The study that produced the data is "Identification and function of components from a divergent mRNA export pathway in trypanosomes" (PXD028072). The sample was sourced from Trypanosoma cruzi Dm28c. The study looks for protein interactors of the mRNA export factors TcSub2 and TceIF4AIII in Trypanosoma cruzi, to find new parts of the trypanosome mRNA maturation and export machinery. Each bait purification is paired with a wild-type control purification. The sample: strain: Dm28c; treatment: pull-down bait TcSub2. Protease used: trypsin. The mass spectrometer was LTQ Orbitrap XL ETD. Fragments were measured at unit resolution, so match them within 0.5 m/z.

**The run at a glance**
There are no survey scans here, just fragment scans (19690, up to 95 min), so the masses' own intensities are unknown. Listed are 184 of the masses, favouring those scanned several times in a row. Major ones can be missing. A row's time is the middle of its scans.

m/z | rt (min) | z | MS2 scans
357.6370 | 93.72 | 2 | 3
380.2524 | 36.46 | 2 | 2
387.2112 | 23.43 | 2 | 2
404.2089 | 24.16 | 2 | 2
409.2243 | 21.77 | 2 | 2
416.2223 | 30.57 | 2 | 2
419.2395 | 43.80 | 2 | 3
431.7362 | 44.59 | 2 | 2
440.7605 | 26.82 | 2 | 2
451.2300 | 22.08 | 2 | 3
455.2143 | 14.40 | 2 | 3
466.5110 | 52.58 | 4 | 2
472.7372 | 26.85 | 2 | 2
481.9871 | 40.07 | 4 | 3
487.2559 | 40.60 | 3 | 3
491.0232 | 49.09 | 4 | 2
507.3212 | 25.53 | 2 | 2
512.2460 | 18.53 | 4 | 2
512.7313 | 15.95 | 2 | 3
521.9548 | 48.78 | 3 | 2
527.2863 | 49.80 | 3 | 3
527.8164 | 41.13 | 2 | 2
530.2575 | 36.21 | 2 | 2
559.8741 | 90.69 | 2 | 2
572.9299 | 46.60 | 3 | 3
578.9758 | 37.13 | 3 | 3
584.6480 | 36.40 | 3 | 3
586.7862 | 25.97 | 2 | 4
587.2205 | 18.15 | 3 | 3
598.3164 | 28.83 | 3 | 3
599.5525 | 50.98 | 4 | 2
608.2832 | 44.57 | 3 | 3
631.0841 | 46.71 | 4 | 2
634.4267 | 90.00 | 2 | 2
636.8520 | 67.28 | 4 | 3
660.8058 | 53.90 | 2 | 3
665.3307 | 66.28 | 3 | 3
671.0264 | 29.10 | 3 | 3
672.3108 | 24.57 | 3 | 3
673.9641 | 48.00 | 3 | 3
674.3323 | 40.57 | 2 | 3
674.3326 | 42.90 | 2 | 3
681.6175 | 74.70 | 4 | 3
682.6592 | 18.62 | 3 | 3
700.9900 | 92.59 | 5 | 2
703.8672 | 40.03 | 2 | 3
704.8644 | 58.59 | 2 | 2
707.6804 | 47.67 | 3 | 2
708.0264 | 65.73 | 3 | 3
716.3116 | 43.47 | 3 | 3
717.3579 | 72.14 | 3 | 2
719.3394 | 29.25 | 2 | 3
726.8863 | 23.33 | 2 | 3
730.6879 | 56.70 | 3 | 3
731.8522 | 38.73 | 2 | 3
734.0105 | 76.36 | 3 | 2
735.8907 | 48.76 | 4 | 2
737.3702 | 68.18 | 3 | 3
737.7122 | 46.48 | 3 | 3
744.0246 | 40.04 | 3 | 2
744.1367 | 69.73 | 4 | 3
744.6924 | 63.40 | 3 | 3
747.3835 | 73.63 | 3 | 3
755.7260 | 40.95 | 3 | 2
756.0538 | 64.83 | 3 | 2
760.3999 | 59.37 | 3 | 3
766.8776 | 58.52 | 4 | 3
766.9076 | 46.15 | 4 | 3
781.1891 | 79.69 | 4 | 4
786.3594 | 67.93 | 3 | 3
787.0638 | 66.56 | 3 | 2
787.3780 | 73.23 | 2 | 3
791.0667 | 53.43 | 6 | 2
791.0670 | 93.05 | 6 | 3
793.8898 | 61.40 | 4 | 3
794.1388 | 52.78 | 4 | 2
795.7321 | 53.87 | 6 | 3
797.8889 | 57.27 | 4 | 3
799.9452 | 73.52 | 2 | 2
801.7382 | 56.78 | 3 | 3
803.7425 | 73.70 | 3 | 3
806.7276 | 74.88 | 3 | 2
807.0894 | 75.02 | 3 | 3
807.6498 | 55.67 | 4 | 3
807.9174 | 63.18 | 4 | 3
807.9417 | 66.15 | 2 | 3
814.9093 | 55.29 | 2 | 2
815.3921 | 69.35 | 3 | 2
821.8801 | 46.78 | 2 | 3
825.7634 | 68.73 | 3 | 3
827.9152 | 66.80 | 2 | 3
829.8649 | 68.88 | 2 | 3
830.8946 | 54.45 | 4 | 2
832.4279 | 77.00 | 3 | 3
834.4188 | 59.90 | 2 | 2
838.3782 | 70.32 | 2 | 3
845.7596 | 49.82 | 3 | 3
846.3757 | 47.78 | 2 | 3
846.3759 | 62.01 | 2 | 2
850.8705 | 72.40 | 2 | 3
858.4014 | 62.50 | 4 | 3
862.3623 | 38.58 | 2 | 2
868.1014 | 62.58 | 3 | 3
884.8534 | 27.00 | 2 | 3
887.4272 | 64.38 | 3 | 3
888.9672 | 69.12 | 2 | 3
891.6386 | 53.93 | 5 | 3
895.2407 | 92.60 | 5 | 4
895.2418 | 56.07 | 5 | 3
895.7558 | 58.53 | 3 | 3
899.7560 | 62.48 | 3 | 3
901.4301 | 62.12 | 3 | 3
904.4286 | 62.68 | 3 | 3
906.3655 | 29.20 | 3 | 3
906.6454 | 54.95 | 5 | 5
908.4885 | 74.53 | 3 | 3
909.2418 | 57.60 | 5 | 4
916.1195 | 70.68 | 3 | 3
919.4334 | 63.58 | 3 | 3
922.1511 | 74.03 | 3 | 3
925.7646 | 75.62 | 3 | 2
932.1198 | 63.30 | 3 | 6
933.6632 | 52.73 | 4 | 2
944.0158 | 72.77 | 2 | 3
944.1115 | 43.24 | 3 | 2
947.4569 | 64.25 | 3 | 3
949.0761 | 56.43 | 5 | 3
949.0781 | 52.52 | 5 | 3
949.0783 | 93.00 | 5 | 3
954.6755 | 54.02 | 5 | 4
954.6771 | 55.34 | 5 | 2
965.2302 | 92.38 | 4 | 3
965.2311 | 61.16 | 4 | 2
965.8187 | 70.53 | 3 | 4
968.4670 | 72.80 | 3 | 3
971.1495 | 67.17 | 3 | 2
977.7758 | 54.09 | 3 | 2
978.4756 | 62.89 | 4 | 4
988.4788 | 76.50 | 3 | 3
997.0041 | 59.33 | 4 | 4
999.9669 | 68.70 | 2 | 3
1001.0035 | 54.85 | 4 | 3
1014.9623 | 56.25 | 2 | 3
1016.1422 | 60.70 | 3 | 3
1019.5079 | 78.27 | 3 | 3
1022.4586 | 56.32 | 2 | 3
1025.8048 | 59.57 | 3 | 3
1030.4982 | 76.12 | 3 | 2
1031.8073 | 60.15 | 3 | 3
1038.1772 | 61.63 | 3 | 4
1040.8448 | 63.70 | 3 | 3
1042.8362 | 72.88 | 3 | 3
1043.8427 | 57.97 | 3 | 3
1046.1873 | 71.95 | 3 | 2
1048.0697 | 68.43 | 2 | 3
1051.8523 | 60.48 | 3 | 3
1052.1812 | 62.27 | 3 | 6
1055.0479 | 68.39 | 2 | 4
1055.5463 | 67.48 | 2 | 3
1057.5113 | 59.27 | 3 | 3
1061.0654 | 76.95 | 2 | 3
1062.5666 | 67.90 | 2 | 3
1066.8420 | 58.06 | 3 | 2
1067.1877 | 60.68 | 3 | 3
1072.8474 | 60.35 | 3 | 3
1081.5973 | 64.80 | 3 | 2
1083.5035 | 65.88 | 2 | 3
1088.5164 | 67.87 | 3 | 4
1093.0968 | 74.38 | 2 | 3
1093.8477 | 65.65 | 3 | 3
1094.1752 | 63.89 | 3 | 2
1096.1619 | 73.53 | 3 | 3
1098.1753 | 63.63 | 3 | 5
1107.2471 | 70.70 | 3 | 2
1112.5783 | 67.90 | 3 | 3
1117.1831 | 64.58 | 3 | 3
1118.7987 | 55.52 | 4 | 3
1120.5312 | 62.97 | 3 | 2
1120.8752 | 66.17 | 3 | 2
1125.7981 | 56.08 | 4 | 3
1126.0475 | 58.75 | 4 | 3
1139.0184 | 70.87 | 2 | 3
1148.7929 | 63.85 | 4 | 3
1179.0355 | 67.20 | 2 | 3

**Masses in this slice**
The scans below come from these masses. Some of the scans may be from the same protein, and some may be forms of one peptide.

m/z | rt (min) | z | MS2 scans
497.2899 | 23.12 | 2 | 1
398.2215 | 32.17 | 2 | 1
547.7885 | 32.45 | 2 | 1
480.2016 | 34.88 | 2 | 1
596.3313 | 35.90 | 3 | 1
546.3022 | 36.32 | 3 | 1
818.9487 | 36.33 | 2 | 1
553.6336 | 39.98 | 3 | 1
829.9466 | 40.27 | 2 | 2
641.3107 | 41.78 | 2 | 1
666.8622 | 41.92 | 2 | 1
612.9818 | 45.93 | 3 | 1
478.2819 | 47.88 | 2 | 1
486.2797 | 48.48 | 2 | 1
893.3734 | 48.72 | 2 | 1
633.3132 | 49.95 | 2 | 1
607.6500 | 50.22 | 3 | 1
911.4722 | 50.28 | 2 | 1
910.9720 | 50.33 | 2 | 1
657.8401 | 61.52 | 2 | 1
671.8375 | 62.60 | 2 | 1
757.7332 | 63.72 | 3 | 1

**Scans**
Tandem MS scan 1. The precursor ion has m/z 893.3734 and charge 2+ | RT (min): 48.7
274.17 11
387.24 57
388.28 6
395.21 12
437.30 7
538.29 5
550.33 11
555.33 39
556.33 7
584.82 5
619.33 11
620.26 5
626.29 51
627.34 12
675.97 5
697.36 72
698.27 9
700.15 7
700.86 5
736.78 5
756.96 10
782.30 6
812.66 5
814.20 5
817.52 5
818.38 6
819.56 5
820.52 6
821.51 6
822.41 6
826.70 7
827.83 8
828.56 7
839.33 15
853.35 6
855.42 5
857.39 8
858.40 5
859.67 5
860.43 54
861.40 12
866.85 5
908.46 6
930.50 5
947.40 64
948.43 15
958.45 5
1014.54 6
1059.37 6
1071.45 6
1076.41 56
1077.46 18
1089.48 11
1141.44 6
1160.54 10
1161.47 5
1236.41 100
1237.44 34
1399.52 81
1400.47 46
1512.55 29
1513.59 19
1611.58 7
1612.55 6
Best hit: C[+57.0215]LLYC[+57.0215]ESYAAC[+57.0215]GYR
Conf.: 0.99
Alternatives: nothing close
From: Aminoglycoside phosphotransferase domain-containing protein (TCDM_08893, V5BFW1)
Ions assigned: {"274.17": "b2", "387.24": "b3", "388.28": "b3 isotope", "395.21": "y3", "538.29": "y4-NH3", "550.33": "b4", "555.33": "y4", "556.33": "y4 isotope", "626.29": "y5", "627.34": "y5 isotope", "697.36": "y6", "698.27": "y6 isotope", "756.96": "y12(2+)", "839.33": "b6", "860.43": "y7", "861.40": "y7 isotope", "908.46": "b7-H2O", "930.50": "y8-NH3", "947.40": "y8", "948.43": "y8 isotope", "1059.37": "y9-NH3", "1071.45": "b8-H2O", "1076.41": "y9", "1077.46": "y9 isotope", "1089.48": "b8", "1160.54": "b9", "1161.47": "b9 isotope", "1236.41": "y10", "1237.44": "y10 isotope", "1399.52": "y11", "1400.47": "y11 isotope", "1512.55": "y12", "1513.59": "y12 isotope", "1611.58": "b13", "1612.55": "b13 isotope"}

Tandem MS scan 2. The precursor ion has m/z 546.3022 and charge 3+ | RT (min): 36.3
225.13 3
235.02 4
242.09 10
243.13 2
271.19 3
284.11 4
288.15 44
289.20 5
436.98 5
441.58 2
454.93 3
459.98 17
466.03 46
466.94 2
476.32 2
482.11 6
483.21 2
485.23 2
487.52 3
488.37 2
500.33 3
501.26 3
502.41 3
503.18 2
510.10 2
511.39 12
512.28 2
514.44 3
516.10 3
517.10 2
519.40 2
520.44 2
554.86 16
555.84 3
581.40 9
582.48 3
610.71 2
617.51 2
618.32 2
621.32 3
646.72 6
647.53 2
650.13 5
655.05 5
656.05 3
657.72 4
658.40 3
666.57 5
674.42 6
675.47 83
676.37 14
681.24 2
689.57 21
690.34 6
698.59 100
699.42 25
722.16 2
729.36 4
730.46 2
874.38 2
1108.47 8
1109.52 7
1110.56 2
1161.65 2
Best hit: LQPHGPVPHGTLDIR
Conf.: 0.99
Alternatives: nothing close
From: Aminoglycoside phosphotransferase domain-containing protein (TCDM_08893, V5BFW1)
Ions assigned: {"225.13": "b2-NH3", "242.09": "b2", "288.15": "y2", "454.93": "y8(2+)", "459.98": "y13-H2O(3+)", "466.03": "y13(3+)", "476.32": "b4", "581.40": "y11(2+)", "674.42": "y6", "675.47": "b13(2+)", "689.57": "y13-H2O(2+)", "698.59": "y13(2+)", "729.36": "b7", "730.46": "b7 isotope", "1161.65": "y11"}

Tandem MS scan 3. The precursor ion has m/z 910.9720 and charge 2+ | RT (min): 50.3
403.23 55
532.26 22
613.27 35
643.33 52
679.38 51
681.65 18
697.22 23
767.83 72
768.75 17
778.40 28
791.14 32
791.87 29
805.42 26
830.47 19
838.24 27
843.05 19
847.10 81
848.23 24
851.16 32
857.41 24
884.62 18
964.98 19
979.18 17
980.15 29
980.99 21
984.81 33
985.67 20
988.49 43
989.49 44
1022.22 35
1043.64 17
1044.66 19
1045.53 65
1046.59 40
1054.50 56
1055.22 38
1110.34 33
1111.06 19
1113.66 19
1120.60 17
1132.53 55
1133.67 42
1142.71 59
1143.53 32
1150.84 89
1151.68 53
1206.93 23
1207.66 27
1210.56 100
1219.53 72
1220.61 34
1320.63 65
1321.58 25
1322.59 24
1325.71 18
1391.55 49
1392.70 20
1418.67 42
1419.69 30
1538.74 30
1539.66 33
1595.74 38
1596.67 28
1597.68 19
Best hit: KPGFATSSGPIVFEPMR
Conf.: 0.99
Alternatives: nothing close
From: Aminoglycoside phosphotransferase domain-containing protein (TCDM_08893, V5BFW1)
Ions assigned: {"403.23": "y3", "532.26": "y4", "679.38": "y5", "778.40": "y6", "805.42": "a9", "847.10": "y16(2+)", "988.49": "y8", "1043.64": "b11", "1045.53": "y9", "1046.59": "y9 isotope", "1132.53": "y10", "1133.67": "y10 isotope", "1142.71": "b12", "1143.53": "b12 isotope", "1219.53": "y11", "1220.61": "y11 isotope", "1320.63": "y12", "1321.58": "y12 isotope", "1391.55": "y13", "1392.70": "y13 isotope", "1418.67": "b14", "1419.69": "b14 isotope", "1538.74": "y14", "1539.66": "y14 isotope", "1595.74": "y15", "1596.67": "y15 isotope"}

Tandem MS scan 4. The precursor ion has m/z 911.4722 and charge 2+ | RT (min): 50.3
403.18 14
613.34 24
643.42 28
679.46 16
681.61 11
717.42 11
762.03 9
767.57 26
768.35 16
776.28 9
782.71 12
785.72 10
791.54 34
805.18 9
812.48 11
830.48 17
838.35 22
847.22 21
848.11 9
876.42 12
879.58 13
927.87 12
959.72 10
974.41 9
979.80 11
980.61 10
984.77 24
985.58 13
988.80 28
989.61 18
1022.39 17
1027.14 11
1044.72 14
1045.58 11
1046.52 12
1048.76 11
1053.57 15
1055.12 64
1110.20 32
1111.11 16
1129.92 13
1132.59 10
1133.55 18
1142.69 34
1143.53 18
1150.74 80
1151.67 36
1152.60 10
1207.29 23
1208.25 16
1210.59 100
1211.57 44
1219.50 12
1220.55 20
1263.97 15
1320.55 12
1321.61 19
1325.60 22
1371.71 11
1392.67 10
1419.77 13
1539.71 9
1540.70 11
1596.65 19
Best hit: KPGFATSSGPIVFEPMR as its M+1 isotope
Conf.: 0.90
Alternatives: nothing close
From: Aminoglycoside phosphotransferase domain-containing protein (TCDM_08893, V5BFW1)
Ions assigned: {"403.18": "y3", "679.46": "y5", "776.28": "b8", "847.22": "y16(2+)", "1132.59": "y10", "1142.69": "b12", "1143.53": "b12 isotope", "1219.50": "y11", "1320.55": "y12"}

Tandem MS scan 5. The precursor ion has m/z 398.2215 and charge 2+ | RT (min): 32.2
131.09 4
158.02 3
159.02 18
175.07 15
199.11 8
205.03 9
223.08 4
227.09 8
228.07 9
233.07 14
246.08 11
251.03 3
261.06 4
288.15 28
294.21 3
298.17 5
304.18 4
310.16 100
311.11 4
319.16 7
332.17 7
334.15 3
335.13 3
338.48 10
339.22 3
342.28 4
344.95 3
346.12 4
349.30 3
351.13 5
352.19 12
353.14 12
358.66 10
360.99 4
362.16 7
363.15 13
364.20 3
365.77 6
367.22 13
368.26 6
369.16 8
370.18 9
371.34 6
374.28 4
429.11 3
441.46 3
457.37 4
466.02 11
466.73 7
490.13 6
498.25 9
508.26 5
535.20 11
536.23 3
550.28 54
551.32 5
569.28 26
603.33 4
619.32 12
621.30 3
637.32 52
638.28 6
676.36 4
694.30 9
Best hit: TGSYVLR
Conf.: 0.75
Alternatives: another sequence or form [0.25]
From: Aminoglycoside phosphotransferase domain-containing protein (TCDM_08893, V5BFW1), if the peptide is right
Ions assigned: {"131.09": "a2", "158.02": "y1-NH3", "159.02": "b2", "175.07": "y1", "228.07": "b3-H2O", "246.08": "b3", "288.15": "y2", "310.16": "y5-H2O(2+)", "370.18": "y3-NH3", "490.13": "b5-H2O", "508.26": "b5", "550.28": "y4", "551.32": "y4 isotope", "603.33": "b6-H2O", "619.32": "y5-H2O", "621.30": "b6", "637.32": "y5", "638.28": "y5 isotope", "676.36": "y6-H2O", "694.30": "y6"}

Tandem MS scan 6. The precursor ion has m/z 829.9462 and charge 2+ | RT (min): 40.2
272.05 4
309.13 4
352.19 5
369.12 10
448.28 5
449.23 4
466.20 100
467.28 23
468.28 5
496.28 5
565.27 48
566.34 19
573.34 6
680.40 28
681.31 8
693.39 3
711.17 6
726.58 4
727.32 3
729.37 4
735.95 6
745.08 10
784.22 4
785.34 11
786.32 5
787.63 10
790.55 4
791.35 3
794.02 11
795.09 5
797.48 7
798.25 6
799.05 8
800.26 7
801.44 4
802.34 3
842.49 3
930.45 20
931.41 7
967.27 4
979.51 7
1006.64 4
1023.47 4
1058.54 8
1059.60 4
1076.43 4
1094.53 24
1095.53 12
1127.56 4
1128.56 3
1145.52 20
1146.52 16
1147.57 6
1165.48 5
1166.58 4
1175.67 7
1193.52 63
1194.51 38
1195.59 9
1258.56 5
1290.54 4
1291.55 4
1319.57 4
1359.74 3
Best hit: AVETLSQIHDVPPPR
Conf.: 0.99
Alternatives: nothing close
From: Aminoglycoside phosphotransferase domain-containing protein (TCDM_08893, V5BFW1)
Ions assigned: {"352.19": "y3-NH3", "369.12": "y3", "448.28": "y4-H2O", "466.20": "y4", "467.28": "y4 isotope", "496.28": "b5-H2O", "565.27": "y5", "566.34": "y5 isotope", "680.40": "y6", "681.31": "y6 isotope", "729.37": "b7", "745.08": "y13(2+)", "785.34": "y14-H2O(2+)", "842.49": "b8", "930.45": "y8", "931.41": "y8 isotope", "979.51": "b9", "1058.54": "y9", "1059.60": "y9 isotope", "1076.43": "b10-H2O", "1094.53": "b10", "1095.53": "b10 isotope", "1127.56": "y10-H2O", "1145.52": "y10", "1146.52": "y10 isotope", "1175.67": "b11-H2O", "1193.52": "b11", "1194.51": "b11 isotope", "1258.56": "y11", "1290.54": "b12", "1291.55": "b12 isotope"}

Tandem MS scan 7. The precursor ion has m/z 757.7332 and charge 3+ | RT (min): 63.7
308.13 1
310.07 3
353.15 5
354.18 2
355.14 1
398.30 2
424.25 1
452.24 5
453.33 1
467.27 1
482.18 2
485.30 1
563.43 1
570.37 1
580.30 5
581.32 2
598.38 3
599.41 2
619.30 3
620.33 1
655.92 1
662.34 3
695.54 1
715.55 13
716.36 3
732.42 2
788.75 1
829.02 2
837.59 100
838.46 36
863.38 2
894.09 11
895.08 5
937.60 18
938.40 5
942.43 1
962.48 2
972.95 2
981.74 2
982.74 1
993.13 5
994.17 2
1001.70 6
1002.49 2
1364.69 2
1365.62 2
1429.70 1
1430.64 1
Best hit: LGVQSIPFPEQLVMIHGDYK
Conf.: 0.99
Alternatives: nothing close
From: Aminoglycoside phosphotransferase domain-containing protein (TCDM_08893, V5BFW1)
Ions assigned: {"482.18": "y4", "485.30": "b5", "580.30": "b6-H2O", "598.38": "b6", "619.30": "y5", "620.33": "y5 isotope", "715.55": "y12(2+)", "837.59": "y14(2+)", "863.38": "y7", "894.09": "y15(2+)", "937.60": "y16(2+)", "962.48": "y8", "1001.70": "y17(2+)", "1429.70": "y12", "1430.64": "y12 isotope"}

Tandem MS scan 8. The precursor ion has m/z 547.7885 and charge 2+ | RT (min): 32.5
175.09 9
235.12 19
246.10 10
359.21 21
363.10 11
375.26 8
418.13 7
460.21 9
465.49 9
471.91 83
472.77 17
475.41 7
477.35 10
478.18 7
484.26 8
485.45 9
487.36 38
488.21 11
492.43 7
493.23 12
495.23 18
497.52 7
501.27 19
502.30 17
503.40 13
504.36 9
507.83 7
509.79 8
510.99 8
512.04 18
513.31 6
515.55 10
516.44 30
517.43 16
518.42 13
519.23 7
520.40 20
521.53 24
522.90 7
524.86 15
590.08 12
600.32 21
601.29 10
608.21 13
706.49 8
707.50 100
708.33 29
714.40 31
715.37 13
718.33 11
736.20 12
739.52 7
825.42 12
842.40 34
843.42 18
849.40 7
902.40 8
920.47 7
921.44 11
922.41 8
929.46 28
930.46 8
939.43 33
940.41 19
Best hit: [+27.9949]-HSQNLQLAR
Conf.: 0.85
Alternatives: another sequence or form [0.15]
From: Aminoglycoside phosphotransferase domain-containing protein (TCDM_08893, V5BFW1)
Ions assigned: {"175.09": "y1", "235.12": "b2-H2O", "246.10": "y2", "359.21": "y3", "363.10": "b3-H2O", "487.36": "y4", "488.21": "y4 isotope", "495.23": "b4", "600.32": "y5", "601.29": "y5 isotope", "608.21": "b5", "714.40": "y6", "715.37": "y6 isotope", "718.33": "b6-H2O", "736.20": "b6", "825.42": "y7-NH3", "842.40": "y7", "843.42": "y7 isotope", "849.40": "b7", "902.40": "b8-H2O", "920.47": "b8", "929.46": "y8", "930.46": "y8 isotope"}

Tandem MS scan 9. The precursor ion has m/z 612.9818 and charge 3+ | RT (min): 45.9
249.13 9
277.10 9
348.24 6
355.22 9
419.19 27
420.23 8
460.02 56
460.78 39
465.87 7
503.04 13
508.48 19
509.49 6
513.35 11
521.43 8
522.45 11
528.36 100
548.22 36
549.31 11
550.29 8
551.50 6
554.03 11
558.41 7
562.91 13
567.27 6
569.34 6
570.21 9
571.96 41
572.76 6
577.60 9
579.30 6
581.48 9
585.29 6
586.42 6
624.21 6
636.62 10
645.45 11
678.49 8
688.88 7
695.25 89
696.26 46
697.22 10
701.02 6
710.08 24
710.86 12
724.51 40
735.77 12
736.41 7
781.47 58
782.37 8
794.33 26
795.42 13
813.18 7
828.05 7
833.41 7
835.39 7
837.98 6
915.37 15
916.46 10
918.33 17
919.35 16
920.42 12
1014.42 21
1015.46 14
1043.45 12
Compared with scan 3, the neutral mass is about 15.99 Da heavier. Shifted by that mass: scan 3's y3 to 419.19, y4 to 548.22, y5 to 695.25, y6 to 794.33.
Best hit: KPGFATSSGPIVFEPM[+15.9949]R
Conf.: 0.90
Alternatives: nothing close
From: Aminoglycoside phosphotransferase domain-containing protein (TCDM_08893, V5BFW1)
Ions assigned: {"348.24": "y5(2+)", "419.19": "y3", "420.23": "y3 isotope", "465.87": "b10(2+)", "503.04": "y8(2+)", "513.35": "b11-H2O(2+)", "522.45": "b11(2+) or y9-H2O(2+)", "548.22": "y4", "549.31": "y4 isotope", "562.91": "b12-H2O(2+)", "571.96": "b12(2+)", "585.29": "b6-NH3", "645.45": "b13(2+)", "695.25": "y5", "696.26": "y5 isotope", "710.08": "b14(2+)", "794.33": "y6", "795.42": "y6 isotope", "833.41": "b9", "1043.45": "b11 or y9-H2O"}

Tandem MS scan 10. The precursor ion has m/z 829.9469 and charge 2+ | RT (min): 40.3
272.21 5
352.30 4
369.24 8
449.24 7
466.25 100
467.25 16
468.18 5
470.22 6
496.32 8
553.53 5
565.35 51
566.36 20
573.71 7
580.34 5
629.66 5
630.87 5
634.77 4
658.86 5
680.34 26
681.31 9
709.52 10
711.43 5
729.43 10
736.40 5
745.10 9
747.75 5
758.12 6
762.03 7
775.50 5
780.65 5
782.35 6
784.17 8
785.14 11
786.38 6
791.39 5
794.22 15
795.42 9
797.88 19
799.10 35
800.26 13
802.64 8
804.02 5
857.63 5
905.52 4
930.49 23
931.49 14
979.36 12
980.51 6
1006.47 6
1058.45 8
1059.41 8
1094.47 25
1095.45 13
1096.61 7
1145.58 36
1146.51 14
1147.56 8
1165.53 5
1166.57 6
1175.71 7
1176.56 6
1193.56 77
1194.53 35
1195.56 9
Same precursor as scan 6 and at about the same time. The peaks in common include scan 6's y3, y4, y5, y6, y8, y9, y10 and y13(2+).
Best hit: AVETLSQIHDVPPPR
Conf.: 0.99
Alternatives: nothing close
From: Aminoglycoside phosphotransferase domain-containing protein (TCDM_08893, V5BFW1)
Ions assigned: {"369.24": "y3", "449.24": "y4-NH3", "466.25": "y4", "467.25": "y4 isotope", "496.32": "b5-H2O", "565.35": "y5", "566.36": "y5 isotope", "680.34": "y6", "681.31": "y6 isotope", "711.43": "b7-H2O", "729.43": "b7", "745.10": "y13(2+)", "930.49": "y8", "931.49": "y8 isotope", "979.36": "b9", "980.51": "b9 isotope", "1058.45": "y9", "1094.47": "b10", "1095.45": "b10 isotope", "1145.58": "y10", "1146.51": "y10 isotope", "1175.71": "b11-H2O", "1193.56": "b11", "1194.53": "b11 isotope"}

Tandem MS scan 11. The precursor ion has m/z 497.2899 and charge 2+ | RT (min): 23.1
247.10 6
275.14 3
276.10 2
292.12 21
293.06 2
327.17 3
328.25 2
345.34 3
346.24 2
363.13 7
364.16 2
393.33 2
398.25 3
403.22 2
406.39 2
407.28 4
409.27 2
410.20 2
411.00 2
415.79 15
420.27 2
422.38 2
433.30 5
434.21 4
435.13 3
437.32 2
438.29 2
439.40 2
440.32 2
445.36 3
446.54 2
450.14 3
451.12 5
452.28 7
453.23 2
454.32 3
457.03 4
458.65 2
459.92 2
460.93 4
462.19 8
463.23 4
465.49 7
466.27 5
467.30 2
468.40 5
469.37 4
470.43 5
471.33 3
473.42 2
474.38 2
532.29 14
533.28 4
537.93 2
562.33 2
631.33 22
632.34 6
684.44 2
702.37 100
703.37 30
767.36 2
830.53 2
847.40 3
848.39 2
Best hit: YKAVVNTAK
Conf.: 0.99
Alternatives: nothing close
From: Aminoglycoside phosphotransferase domain-containing protein (TCDM_08893, V5BFW1)
Ions assigned: {"275.14": "b2-NH3", "292.12": "b2", "363.13": "b3", "364.16": "b3 isotope", "415.79": "y8(2+)", "462.19": "b4", "532.29": "y5", "631.33": "y6", "632.34": "y6 isotope", "702.37": "y7", "703.37": "y7 isotope", "847.40": "b8", "848.39": "b8 isotope"}

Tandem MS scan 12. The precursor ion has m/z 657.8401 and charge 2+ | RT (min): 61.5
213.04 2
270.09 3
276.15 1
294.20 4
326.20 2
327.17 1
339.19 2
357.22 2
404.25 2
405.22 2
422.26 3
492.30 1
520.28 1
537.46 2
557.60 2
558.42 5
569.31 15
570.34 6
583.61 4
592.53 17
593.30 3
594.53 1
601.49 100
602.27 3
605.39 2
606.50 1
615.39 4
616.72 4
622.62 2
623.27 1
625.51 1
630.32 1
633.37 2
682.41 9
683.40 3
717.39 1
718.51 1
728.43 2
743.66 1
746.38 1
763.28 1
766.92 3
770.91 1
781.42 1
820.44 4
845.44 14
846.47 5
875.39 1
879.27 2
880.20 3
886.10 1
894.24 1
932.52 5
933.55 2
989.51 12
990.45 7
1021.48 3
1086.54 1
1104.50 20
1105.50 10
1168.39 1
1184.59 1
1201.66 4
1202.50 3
Best hit: LPDGSYLFQFK
Conf.: 0.99
Alternatives: nothing close
From: Aminoglycoside phosphotransferase domain-containing protein (TCDM_08893, V5BFW1)
Ions assigned: {"294.20": "y2", "405.22": "y3-NH3", "422.26": "y3", "569.31": "y4", "570.34": "y4 isotope", "592.53": "y10-H2O(2+)", "601.49": "y10(2+)", "615.39": "b6-H2O", "633.37": "b6", "682.41": "y5", "683.40": "y5 isotope", "728.43": "b7-H2O", "845.44": "y6", "846.47": "y6 isotope", "932.52": "y7", "933.55": "y7 isotope", "989.51": "y8", "990.45": "y8 isotope", "1021.48": "b9", "1104.50": "y9", "1105.50": "y9 isotope", "1201.66": "y10", "1202.50": "y10 isotope"}

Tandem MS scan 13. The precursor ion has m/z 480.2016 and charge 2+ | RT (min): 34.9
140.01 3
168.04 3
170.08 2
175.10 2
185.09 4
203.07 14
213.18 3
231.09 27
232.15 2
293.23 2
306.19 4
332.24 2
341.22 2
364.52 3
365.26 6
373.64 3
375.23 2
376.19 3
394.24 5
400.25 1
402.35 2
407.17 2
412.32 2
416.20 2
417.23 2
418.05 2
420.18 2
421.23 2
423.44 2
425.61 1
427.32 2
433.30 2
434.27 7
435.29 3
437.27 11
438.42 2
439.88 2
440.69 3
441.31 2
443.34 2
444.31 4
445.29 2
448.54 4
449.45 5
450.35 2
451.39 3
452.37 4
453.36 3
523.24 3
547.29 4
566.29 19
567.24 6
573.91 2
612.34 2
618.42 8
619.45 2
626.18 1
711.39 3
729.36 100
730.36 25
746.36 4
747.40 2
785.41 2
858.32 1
Best hit: TEYEMMR
Conf.: 0.99
Alternatives: nothing close
From: Aminoglycoside phosphotransferase domain-containing protein (TCDM_08893, V5BFW1)
Ions assigned: {"203.07": "a2", "213.18": "b2-H2O", "231.09": "b2", "306.19": "y2", "365.26": "y5(2+)", "376.19": "b3-H2O", "394.24": "b3", "437.27": "y3", "438.42": "y3 isotope", "523.24": "b4", "566.29": "y4", "567.24": "y4 isotope", "711.39": "y5-H2O", "729.36": "y5", "730.36": "y5 isotope"}

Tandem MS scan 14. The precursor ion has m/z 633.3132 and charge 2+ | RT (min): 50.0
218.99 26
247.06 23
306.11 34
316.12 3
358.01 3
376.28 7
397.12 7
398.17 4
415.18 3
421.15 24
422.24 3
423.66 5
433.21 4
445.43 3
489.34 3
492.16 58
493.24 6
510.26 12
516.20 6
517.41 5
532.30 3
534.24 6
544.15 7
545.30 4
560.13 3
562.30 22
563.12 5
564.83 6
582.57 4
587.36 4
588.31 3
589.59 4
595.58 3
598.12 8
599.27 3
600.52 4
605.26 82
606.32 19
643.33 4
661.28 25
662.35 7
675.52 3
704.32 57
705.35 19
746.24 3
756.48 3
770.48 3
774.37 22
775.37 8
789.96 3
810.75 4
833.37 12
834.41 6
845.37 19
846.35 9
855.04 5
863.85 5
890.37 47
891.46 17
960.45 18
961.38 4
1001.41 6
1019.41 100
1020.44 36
Best hit: FVEGEVIADMR
Conf.: 0.99
Alternatives: nothing close
From: Aminoglycoside phosphotransferase domain-containing protein (TCDM_08893, V5BFW1)
Ions assigned: {"218.99": "a2", "247.06": "b2", "306.11": "y2", "376.28": "b3", "415.18": "b4-H2O", "421.15": "y3", "422.24": "y3 isotope", "433.21": "b4", "492.16": "y4", "493.24": "y4 isotope", "510.26": "y9(2+)", "534.24": "a5", "544.15": "b5-H2O", "562.30": "b5", "563.12": "b5 isotope", "605.26": "y5", "606.32": "y5 isotope", "643.33": "b6-H2O", "661.28": "b6", "662.35": "b6 isotope", "704.32": "y6", "705.35": "y6 isotope", "774.37": "b7", "775.37": "b7 isotope", "833.37": "y7", "834.41": "y7 isotope", "845.37": "b8", "846.35": "b8 isotope", "890.37": "y8", "891.46": "y8 isotope", "960.45": "b9", "961.38": "b9 isotope", "1001.41": "y9-H2O", "1019.41": "y9", "1020.44": "y9 isotope"}

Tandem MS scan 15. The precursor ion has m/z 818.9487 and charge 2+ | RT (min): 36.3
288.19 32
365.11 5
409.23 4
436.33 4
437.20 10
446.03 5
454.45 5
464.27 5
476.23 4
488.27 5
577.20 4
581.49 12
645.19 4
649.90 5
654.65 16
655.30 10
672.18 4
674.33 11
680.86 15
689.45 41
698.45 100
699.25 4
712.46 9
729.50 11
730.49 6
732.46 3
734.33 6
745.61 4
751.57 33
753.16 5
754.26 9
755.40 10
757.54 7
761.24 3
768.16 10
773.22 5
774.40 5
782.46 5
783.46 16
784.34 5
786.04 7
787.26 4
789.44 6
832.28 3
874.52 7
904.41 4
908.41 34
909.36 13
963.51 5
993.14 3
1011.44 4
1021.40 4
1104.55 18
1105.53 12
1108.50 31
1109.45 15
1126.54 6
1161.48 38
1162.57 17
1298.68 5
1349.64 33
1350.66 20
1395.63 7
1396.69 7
The same neutral mass as scan 2, in a different charge state and at about the same time. Recurring here: that scan's b4, b7, y2, y6, y11, y11(2+) and y13(2+).
Best hit: LQPHGPVPHGTLDIR
Conf.: 0.99
Alternatives: nothing close
From: Aminoglycoside phosphotransferase domain-containing protein (TCDM_08893, V5BFW1)
Ions assigned: {"288.19": "y2", "476.23": "b4", "581.49": "y11(2+)", "649.90": "y12(2+)", "674.33": "y6", "689.45": "y13-H2O(2+)", "698.45": "y13(2+)", "712.46": "b7-NH3", "729.50": "b7", "730.49": "b7 isotope", "908.41": "y8", "909.36": "y8 isotope", "963.51": "b9", "1104.55": "y10", "1105.53": "y10 isotope", "1161.48": "y11", "1162.57": "y11 isotope", "1298.68": "y12", "1349.64": "b13", "1350.66": "b13 isotope", "1395.63": "y13"}

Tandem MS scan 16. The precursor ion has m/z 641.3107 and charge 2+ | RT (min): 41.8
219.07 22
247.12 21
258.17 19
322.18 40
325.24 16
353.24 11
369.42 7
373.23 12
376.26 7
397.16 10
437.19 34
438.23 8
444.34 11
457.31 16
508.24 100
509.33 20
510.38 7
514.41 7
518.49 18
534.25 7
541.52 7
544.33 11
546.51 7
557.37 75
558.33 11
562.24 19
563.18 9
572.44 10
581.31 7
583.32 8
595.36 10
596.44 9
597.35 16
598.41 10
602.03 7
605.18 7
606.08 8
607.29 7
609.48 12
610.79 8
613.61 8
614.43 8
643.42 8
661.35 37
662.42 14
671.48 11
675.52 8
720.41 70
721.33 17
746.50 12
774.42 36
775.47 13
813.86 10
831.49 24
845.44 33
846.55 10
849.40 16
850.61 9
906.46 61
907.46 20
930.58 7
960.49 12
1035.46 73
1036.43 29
Compared with scan 14, this peptide measures about 15.99 Da heavier. Recurring here: scan 14's b2, b3, b5, b6, b7, b8 and b9. Moved by the same mass: scan 14's y2 to 322.18, y3 to 437.19, y4 to 508.24, y6 to 720.41, y7 to 849.40.
Best hit: FVEGEVIADM[+15.9949]R
Conf.: 0.99
Alternatives: nothing close
From: Aminoglycoside phosphotransferase domain-containing protein (TCDM_08893, V5BFW1)
Ions assigned: {"219.07": "a2", "247.12": "b2", "322.18": "y2", "376.26": "b3", "437.19": "y3", "438.23": "y3 isotope", "508.24": "y4", "509.33": "y4 isotope", "518.49": "y9(2+)", "534.25": "a5", "544.33": "b5-H2O", "562.24": "b5", "563.18": "b5 isotope", "661.35": "b6", "662.42": "b6 isotope", "720.41": "y6", "721.33": "y6 isotope", "774.42": "b7", "775.47": "b7 isotope", "845.44": "b8", "846.55": "b8 isotope", "849.40": "y7", "906.46": "y8", "907.46": "y8 isotope", "960.49": "b9", "1035.46": "y9", "1036.43": "y9 isotope"}

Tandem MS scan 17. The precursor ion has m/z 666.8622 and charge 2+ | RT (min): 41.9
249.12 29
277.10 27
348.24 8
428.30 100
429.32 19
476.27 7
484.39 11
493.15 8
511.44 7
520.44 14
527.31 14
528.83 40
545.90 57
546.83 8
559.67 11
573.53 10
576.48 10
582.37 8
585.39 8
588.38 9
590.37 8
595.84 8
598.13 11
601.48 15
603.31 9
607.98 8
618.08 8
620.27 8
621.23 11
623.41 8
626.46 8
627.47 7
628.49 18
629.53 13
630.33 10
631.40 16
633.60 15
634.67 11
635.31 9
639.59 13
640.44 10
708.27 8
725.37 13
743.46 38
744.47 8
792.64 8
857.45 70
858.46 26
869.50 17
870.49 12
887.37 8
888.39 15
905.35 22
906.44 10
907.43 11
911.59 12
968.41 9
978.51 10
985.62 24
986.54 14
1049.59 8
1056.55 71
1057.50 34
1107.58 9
Best hit: YLAQNS[+27.9949]TVPIAK
Conf.: 0.85
Alternatives: another sequence or form [0.15]
From: Aminoglycoside phosphotransferase domain-containing protein (TCDM_08893, V5BFW1)
Ions assigned: {"249.12": "a2", "277.10": "b2", "348.24": "b3", "428.30": "y4", "429.32": "y4 isotope", "476.27": "b4", "493.15": "y9(2+)", "527.31": "y5", "528.83": "y10(2+)", "585.39": "y11(2+)", "590.37": "b5", "628.49": "y6", "725.37": "y7-H2O", "743.46": "y7", "744.47": "y7 isotope", "857.45": "y8", "858.46": "y8 isotope", "887.37": "b8-H2O", "888.39": "b8-NH3", "905.35": "b8", "906.44": "b8 isotope", "985.62": "y9", "986.54": "y9 isotope", "1056.55": "y10", "1057.50": "y10 isotope"}

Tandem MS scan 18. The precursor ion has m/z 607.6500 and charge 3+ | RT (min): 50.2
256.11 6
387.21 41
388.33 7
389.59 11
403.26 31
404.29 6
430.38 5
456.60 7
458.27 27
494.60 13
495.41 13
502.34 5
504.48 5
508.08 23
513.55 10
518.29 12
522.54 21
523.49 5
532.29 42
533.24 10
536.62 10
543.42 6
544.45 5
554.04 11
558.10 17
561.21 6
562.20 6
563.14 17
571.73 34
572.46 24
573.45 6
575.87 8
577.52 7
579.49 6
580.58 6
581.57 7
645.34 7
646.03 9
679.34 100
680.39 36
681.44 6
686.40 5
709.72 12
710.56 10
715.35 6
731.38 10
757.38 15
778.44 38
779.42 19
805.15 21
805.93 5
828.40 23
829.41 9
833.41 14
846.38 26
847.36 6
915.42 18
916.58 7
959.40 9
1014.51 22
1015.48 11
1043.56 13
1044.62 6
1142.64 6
The same neutral mass as scan 3, in a different charge state and at about the same time. The peaks in common include that scan's b11, b12, y3, y4, y5 and y6.
Best hit: KPGFATSSGPIVFEPMR
Conf.: 0.99
Alternatives: nothing close
From: Aminoglycoside phosphotransferase domain-containing protein (TCDM_08893, V5BFW1)
Ions assigned: {"403.26": "y3", "404.29": "y3 isotope", "430.38": "b4", "494.60": "y8(2+)", "522.54": "b11(2+)", "532.29": "y4", "533.24": "y4 isotope", "571.73": "b12(2+)", "645.34": "b13(2+)", "679.34": "y5", "680.39": "y5 isotope", "709.72": "b14(2+)", "778.44": "y6", "779.42": "y6 isotope", "833.41": "b9", "1043.56": "b11", "1044.62": "b11 isotope", "1142.64": "b12"}

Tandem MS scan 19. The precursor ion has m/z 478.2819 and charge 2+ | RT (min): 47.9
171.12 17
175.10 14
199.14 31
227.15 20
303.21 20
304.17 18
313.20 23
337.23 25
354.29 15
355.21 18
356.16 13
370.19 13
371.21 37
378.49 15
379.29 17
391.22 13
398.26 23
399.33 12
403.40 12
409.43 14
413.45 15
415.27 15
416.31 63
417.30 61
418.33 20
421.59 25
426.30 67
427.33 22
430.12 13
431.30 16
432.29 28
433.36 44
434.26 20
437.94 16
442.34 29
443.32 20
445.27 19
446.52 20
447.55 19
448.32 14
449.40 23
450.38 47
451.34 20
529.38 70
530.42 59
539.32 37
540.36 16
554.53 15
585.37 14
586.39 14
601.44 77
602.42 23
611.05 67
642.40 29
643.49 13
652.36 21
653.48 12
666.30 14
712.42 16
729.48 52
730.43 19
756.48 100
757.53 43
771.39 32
Best hit: [+26.0157]-LSQALIER
Conf.: 0.80
Alternatives: another sequence or form [0.20]
From: Aminoglycoside phosphotransferase domain-containing protein (TCDM_08893, V5BFW1), if the peptide is right
Ions assigned: {"175.10": "y1", "199.14": "a2", "227.15": "b2", "304.17": "y2", "337.23": "b3-H2O", "355.21": "b3", "417.30": "y3", "418.33": "y3 isotope", "426.30": "b4", "427.33": "b4 isotope", "530.42": "y4", "539.32": "b5", "540.36": "b5 isotope", "601.44": "y5", "602.42": "y5 isotope", "652.36": "b6", "653.48": "b6 isotope", "712.42": "y6-NH3", "729.48": "y6", "730.43": "y6 isotope"}

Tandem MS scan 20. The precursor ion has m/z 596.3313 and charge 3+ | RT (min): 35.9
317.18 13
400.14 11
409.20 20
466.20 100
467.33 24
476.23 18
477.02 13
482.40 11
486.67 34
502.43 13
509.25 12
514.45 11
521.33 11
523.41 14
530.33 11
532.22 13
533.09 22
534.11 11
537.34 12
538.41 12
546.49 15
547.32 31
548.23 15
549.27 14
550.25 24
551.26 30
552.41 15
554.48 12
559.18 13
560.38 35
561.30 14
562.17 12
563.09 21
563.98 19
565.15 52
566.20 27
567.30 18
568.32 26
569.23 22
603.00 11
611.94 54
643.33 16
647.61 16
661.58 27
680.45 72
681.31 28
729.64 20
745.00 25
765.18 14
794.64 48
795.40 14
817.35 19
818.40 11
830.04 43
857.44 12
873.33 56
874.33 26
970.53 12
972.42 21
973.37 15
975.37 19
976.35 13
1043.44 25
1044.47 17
Compared with scan 10, this peptide measures about 128.09 Da heavier. Recurring here: that scan's y4, y5 and y13(2+). Shifted by that mass: that scan's b7 to 857.44 (b8 here).
Best hit: KAVETLSQIHDVPPPR
Conf.: 0.99
Alternatives: nothing close
From: Aminoglycoside phosphotransferase domain-containing protein (TCDM_08893, V5BFW1)
Ions assigned: {"466.20": "y4", "467.33": "y4 isotope", "547.32": "y5-H2O", "548.23": "y5-H2O isotope", "554.48": "b10(2+)", "565.15": "y5", "611.94": "b11(2+)", "661.58": "b12(2+)", "680.45": "y6 or y12(2+)", "745.00": "y13(2+)", "794.64": "y14(2+)", "817.35": "y7", "818.40": "y7 isotope", "830.04": "y15(2+)", "857.44": "b8", "970.53": "b9"}

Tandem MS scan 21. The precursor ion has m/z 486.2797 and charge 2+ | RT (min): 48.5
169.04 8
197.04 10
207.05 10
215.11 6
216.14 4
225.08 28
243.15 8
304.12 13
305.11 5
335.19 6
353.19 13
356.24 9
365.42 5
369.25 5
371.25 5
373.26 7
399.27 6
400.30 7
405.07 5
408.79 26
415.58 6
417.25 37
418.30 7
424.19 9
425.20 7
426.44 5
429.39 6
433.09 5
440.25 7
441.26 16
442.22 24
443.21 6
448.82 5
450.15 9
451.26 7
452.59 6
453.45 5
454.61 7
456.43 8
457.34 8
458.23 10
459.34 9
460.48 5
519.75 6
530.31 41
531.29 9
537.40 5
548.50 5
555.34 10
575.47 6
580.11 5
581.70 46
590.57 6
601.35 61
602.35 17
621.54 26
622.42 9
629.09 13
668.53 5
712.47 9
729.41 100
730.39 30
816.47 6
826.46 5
Best hit: [+42.0106]-LSQALIER
Conf.: 0.75
Alternatives: another sequence or form [0.25]
From: Aminoglycoside phosphotransferase domain-containing protein (TCDM_08893, V5BFW1), if the peptide is right
Ions assigned: {"215.11": "a2", "225.08": "b2-H2O", "243.15": "b2", "304.12": "y2", "353.19": "b3-H2O", "371.25": "b3", "399.27": "y3-H2O", "408.79": "y7(2+)", "417.25": "y3", "418.30": "y3 isotope", "424.19": "b4-H2O", "442.22": "b4", "443.21": "b4 isotope", "530.31": "y4", "531.29": "y4 isotope", "555.34": "b5", "601.35": "y5", "602.35": "y5 isotope", "668.53": "b6", "729.41": "y6", "730.39": "y6 isotope", "816.47": "y7"}

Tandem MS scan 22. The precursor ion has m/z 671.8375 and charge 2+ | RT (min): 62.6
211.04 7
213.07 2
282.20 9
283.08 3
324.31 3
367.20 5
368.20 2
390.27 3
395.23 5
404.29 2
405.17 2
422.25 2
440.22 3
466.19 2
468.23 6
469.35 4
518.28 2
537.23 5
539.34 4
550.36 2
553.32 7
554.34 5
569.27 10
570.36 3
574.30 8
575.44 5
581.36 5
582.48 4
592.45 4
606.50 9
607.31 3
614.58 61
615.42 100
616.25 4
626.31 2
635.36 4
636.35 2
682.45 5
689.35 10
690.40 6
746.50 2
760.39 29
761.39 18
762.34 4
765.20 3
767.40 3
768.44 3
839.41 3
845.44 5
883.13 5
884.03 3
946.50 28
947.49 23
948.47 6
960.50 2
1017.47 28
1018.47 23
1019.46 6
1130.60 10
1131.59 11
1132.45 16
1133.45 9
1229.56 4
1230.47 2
Compared with scan 12, this peptide measures about 27.99 Da heavier. Recurring here: that scan's y3, y4, y5 and y6. Shifted by that mass, divided by the ion's charge: that scan's y7 to 960.50, y8 to 1017.47, y9 to 1132.45, y10 to 1229.56, y10(2+) to 615.42.
Best hit: LPDGS[+27.9949]YLFQFK
Conf.: 0.90
Alternatives: nothing close
From: Aminoglycoside phosphotransferase domain-containing protein (TCDM_08893, V5BFW1)
Ions assigned: {"211.04": "b2", "404.29": "y3-H2O", "422.25": "y3", "569.27": "y4", "570.36": "y4 isotope", "606.50": "y10-H2O(2+)", "615.42": "y10(2+)", "682.45": "y5", "845.44": "y6", "960.50": "y7", "1017.47": "y8", "1018.47": "y8 isotope", "1132.45": "y9", "1133.45": "y9 isotope", "1229.56": "y10", "1230.47": "y10 isotope"}

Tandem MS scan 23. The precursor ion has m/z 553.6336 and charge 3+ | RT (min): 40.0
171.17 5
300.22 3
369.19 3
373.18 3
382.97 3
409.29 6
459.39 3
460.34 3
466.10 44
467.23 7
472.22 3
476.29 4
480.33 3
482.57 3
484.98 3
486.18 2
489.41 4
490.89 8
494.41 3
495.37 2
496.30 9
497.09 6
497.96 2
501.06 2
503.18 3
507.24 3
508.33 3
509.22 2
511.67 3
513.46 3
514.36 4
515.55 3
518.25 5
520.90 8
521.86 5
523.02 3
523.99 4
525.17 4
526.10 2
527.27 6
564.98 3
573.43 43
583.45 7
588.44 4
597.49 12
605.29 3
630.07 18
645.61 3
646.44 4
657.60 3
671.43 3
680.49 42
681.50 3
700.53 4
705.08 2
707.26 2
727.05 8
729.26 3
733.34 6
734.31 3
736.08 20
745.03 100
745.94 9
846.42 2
Best hit: AVETLSQIHDVPPPR
Conf.: 0.99
Alternatives: nothing close
From: Aminoglycoside phosphotransferase domain-containing protein (TCDM_08893, V5BFW1)
Ions assigned: {"171.17": "b2", "300.22": "b3", "369.19": "y3", "466.10": "y8(2+) or y4", "496.30": "b5-H2O", "514.36": "b5", "520.90": "y9-H2O(2+)", "573.43": "y10(2+)", "597.49": "b11(2+)", "630.07": "y11(2+)", "680.49": "y6 or y12(2+)", "736.08": "y13-H2O(2+)", "745.03": "y13(2+)"}

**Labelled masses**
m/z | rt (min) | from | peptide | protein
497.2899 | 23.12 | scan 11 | YKAVVNTAK | Aminoglycoside phosphotransferase domain-containing protein (V5BFW1)
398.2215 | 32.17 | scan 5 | TGSYVLR (uncertain) | Aminoglycoside phosphotransferase domain-containing protein (V5BFW1), if the peptide is right
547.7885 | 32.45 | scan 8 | [+27.9949]-HSQNLQLAR | Aminoglycoside phosphotransferase domain-containing protein (V5BFW1)
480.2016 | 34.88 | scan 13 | TEYEMMR | Aminoglycoside phosphotransferase domain-containing protein (V5BFW1)
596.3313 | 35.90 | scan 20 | KAVETLSQIHDVPPPR | Aminoglycoside phosphotransferase domain-containing protein (V5BFW1)
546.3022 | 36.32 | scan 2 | LQPHGPVPHGTLDIR | Aminoglycoside phosphotransferase domain-containing protein (V5BFW1)
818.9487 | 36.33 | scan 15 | LQPHGPVPHGTLDIR | Aminoglycoside phosphotransferase domain-containing protein (V5BFW1)
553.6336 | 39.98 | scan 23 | AVETLSQIHDVPPPR | Aminoglycoside phosphotransferase domain-containing protein (V5BFW1)
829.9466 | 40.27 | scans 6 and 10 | AVETLSQIHDVPPPR | Aminoglycoside phosphotransferase domain-containing protein (V5BFW1)
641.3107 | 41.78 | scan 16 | FVEGEVIADM[+15.9949]R | Aminoglycoside phosphotransferase domain-containing protein (V5BFW1)
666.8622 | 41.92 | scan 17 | YLAQNS[+27.9949]TVPIAK | Aminoglycoside phosphotransferase domain-containing protein (V5BFW1)
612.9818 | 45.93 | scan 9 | KPGFATSSGPIVFEPM[+15.9949]R | Aminoglycoside phosphotransferase domain-containing protein (V5BFW1)
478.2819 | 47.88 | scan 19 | [+26.0157]-LSQALIER (uncertain) | Aminoglycoside phosphotransferase domain-containing protein (V5BFW1), if the peptide is right
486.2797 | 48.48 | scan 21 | [+42.0106]-LSQALIER (uncertain) | Aminoglycoside phosphotransferase domain-containing protein (V5BFW1), if the peptide is right
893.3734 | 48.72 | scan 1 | C[+57.0215]LLYC[+57.0215]ESYAAC[+57.0215]GYR | Aminoglycoside phosphotransferase domain-containing protein (V5BFW1)
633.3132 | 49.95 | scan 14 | FVEGEVIADMR | Aminoglycoside phosphotransferase domain-containing protein (V5BFW1)
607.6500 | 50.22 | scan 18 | KPGFATSSGPIVFEPMR | Aminoglycoside phosphotransferase domain-containing protein (V5BFW1)
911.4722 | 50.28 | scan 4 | KPGFATSSGPIVFEPMR as its M+1 isotope | Aminoglycoside phosphotransferase domain-containing protein (V5BFW1)
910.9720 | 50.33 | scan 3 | KPGFATSSGPIVFEPMR | Aminoglycoside phosphotransferase domain-containing protein (V5BFW1)
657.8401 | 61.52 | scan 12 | LPDGSYLFQFK | Aminoglycoside phosphotransferase domain-containing protein (V5BFW1)
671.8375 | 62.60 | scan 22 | LPDGS[+27.9949]YLFQFK | Aminoglycoside phosphotransferase domain-containing protein (V5BFW1)
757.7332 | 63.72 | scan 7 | LGVQSIPFPEQLVMIHGDYK | Aminoglycoside phosphotransferase domain-containing protein (V5BFW1)

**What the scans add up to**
- Scans 1, 2, 3, 4, 6, 7, 8, 9, 10, 11, 12, 13, 14, 15, 16, 17, 18, 20, 22 and 23: 12 peptides of Aminoglycoside phosphotransferase domain-containing protein (TCDM_08893, V5BFW1). These scans cover residues 427-452, 473-520, 526-536, 566-581, 618-637 and 655-674 of its 826 residues. Scans 5, 19 and 21 may belong here too.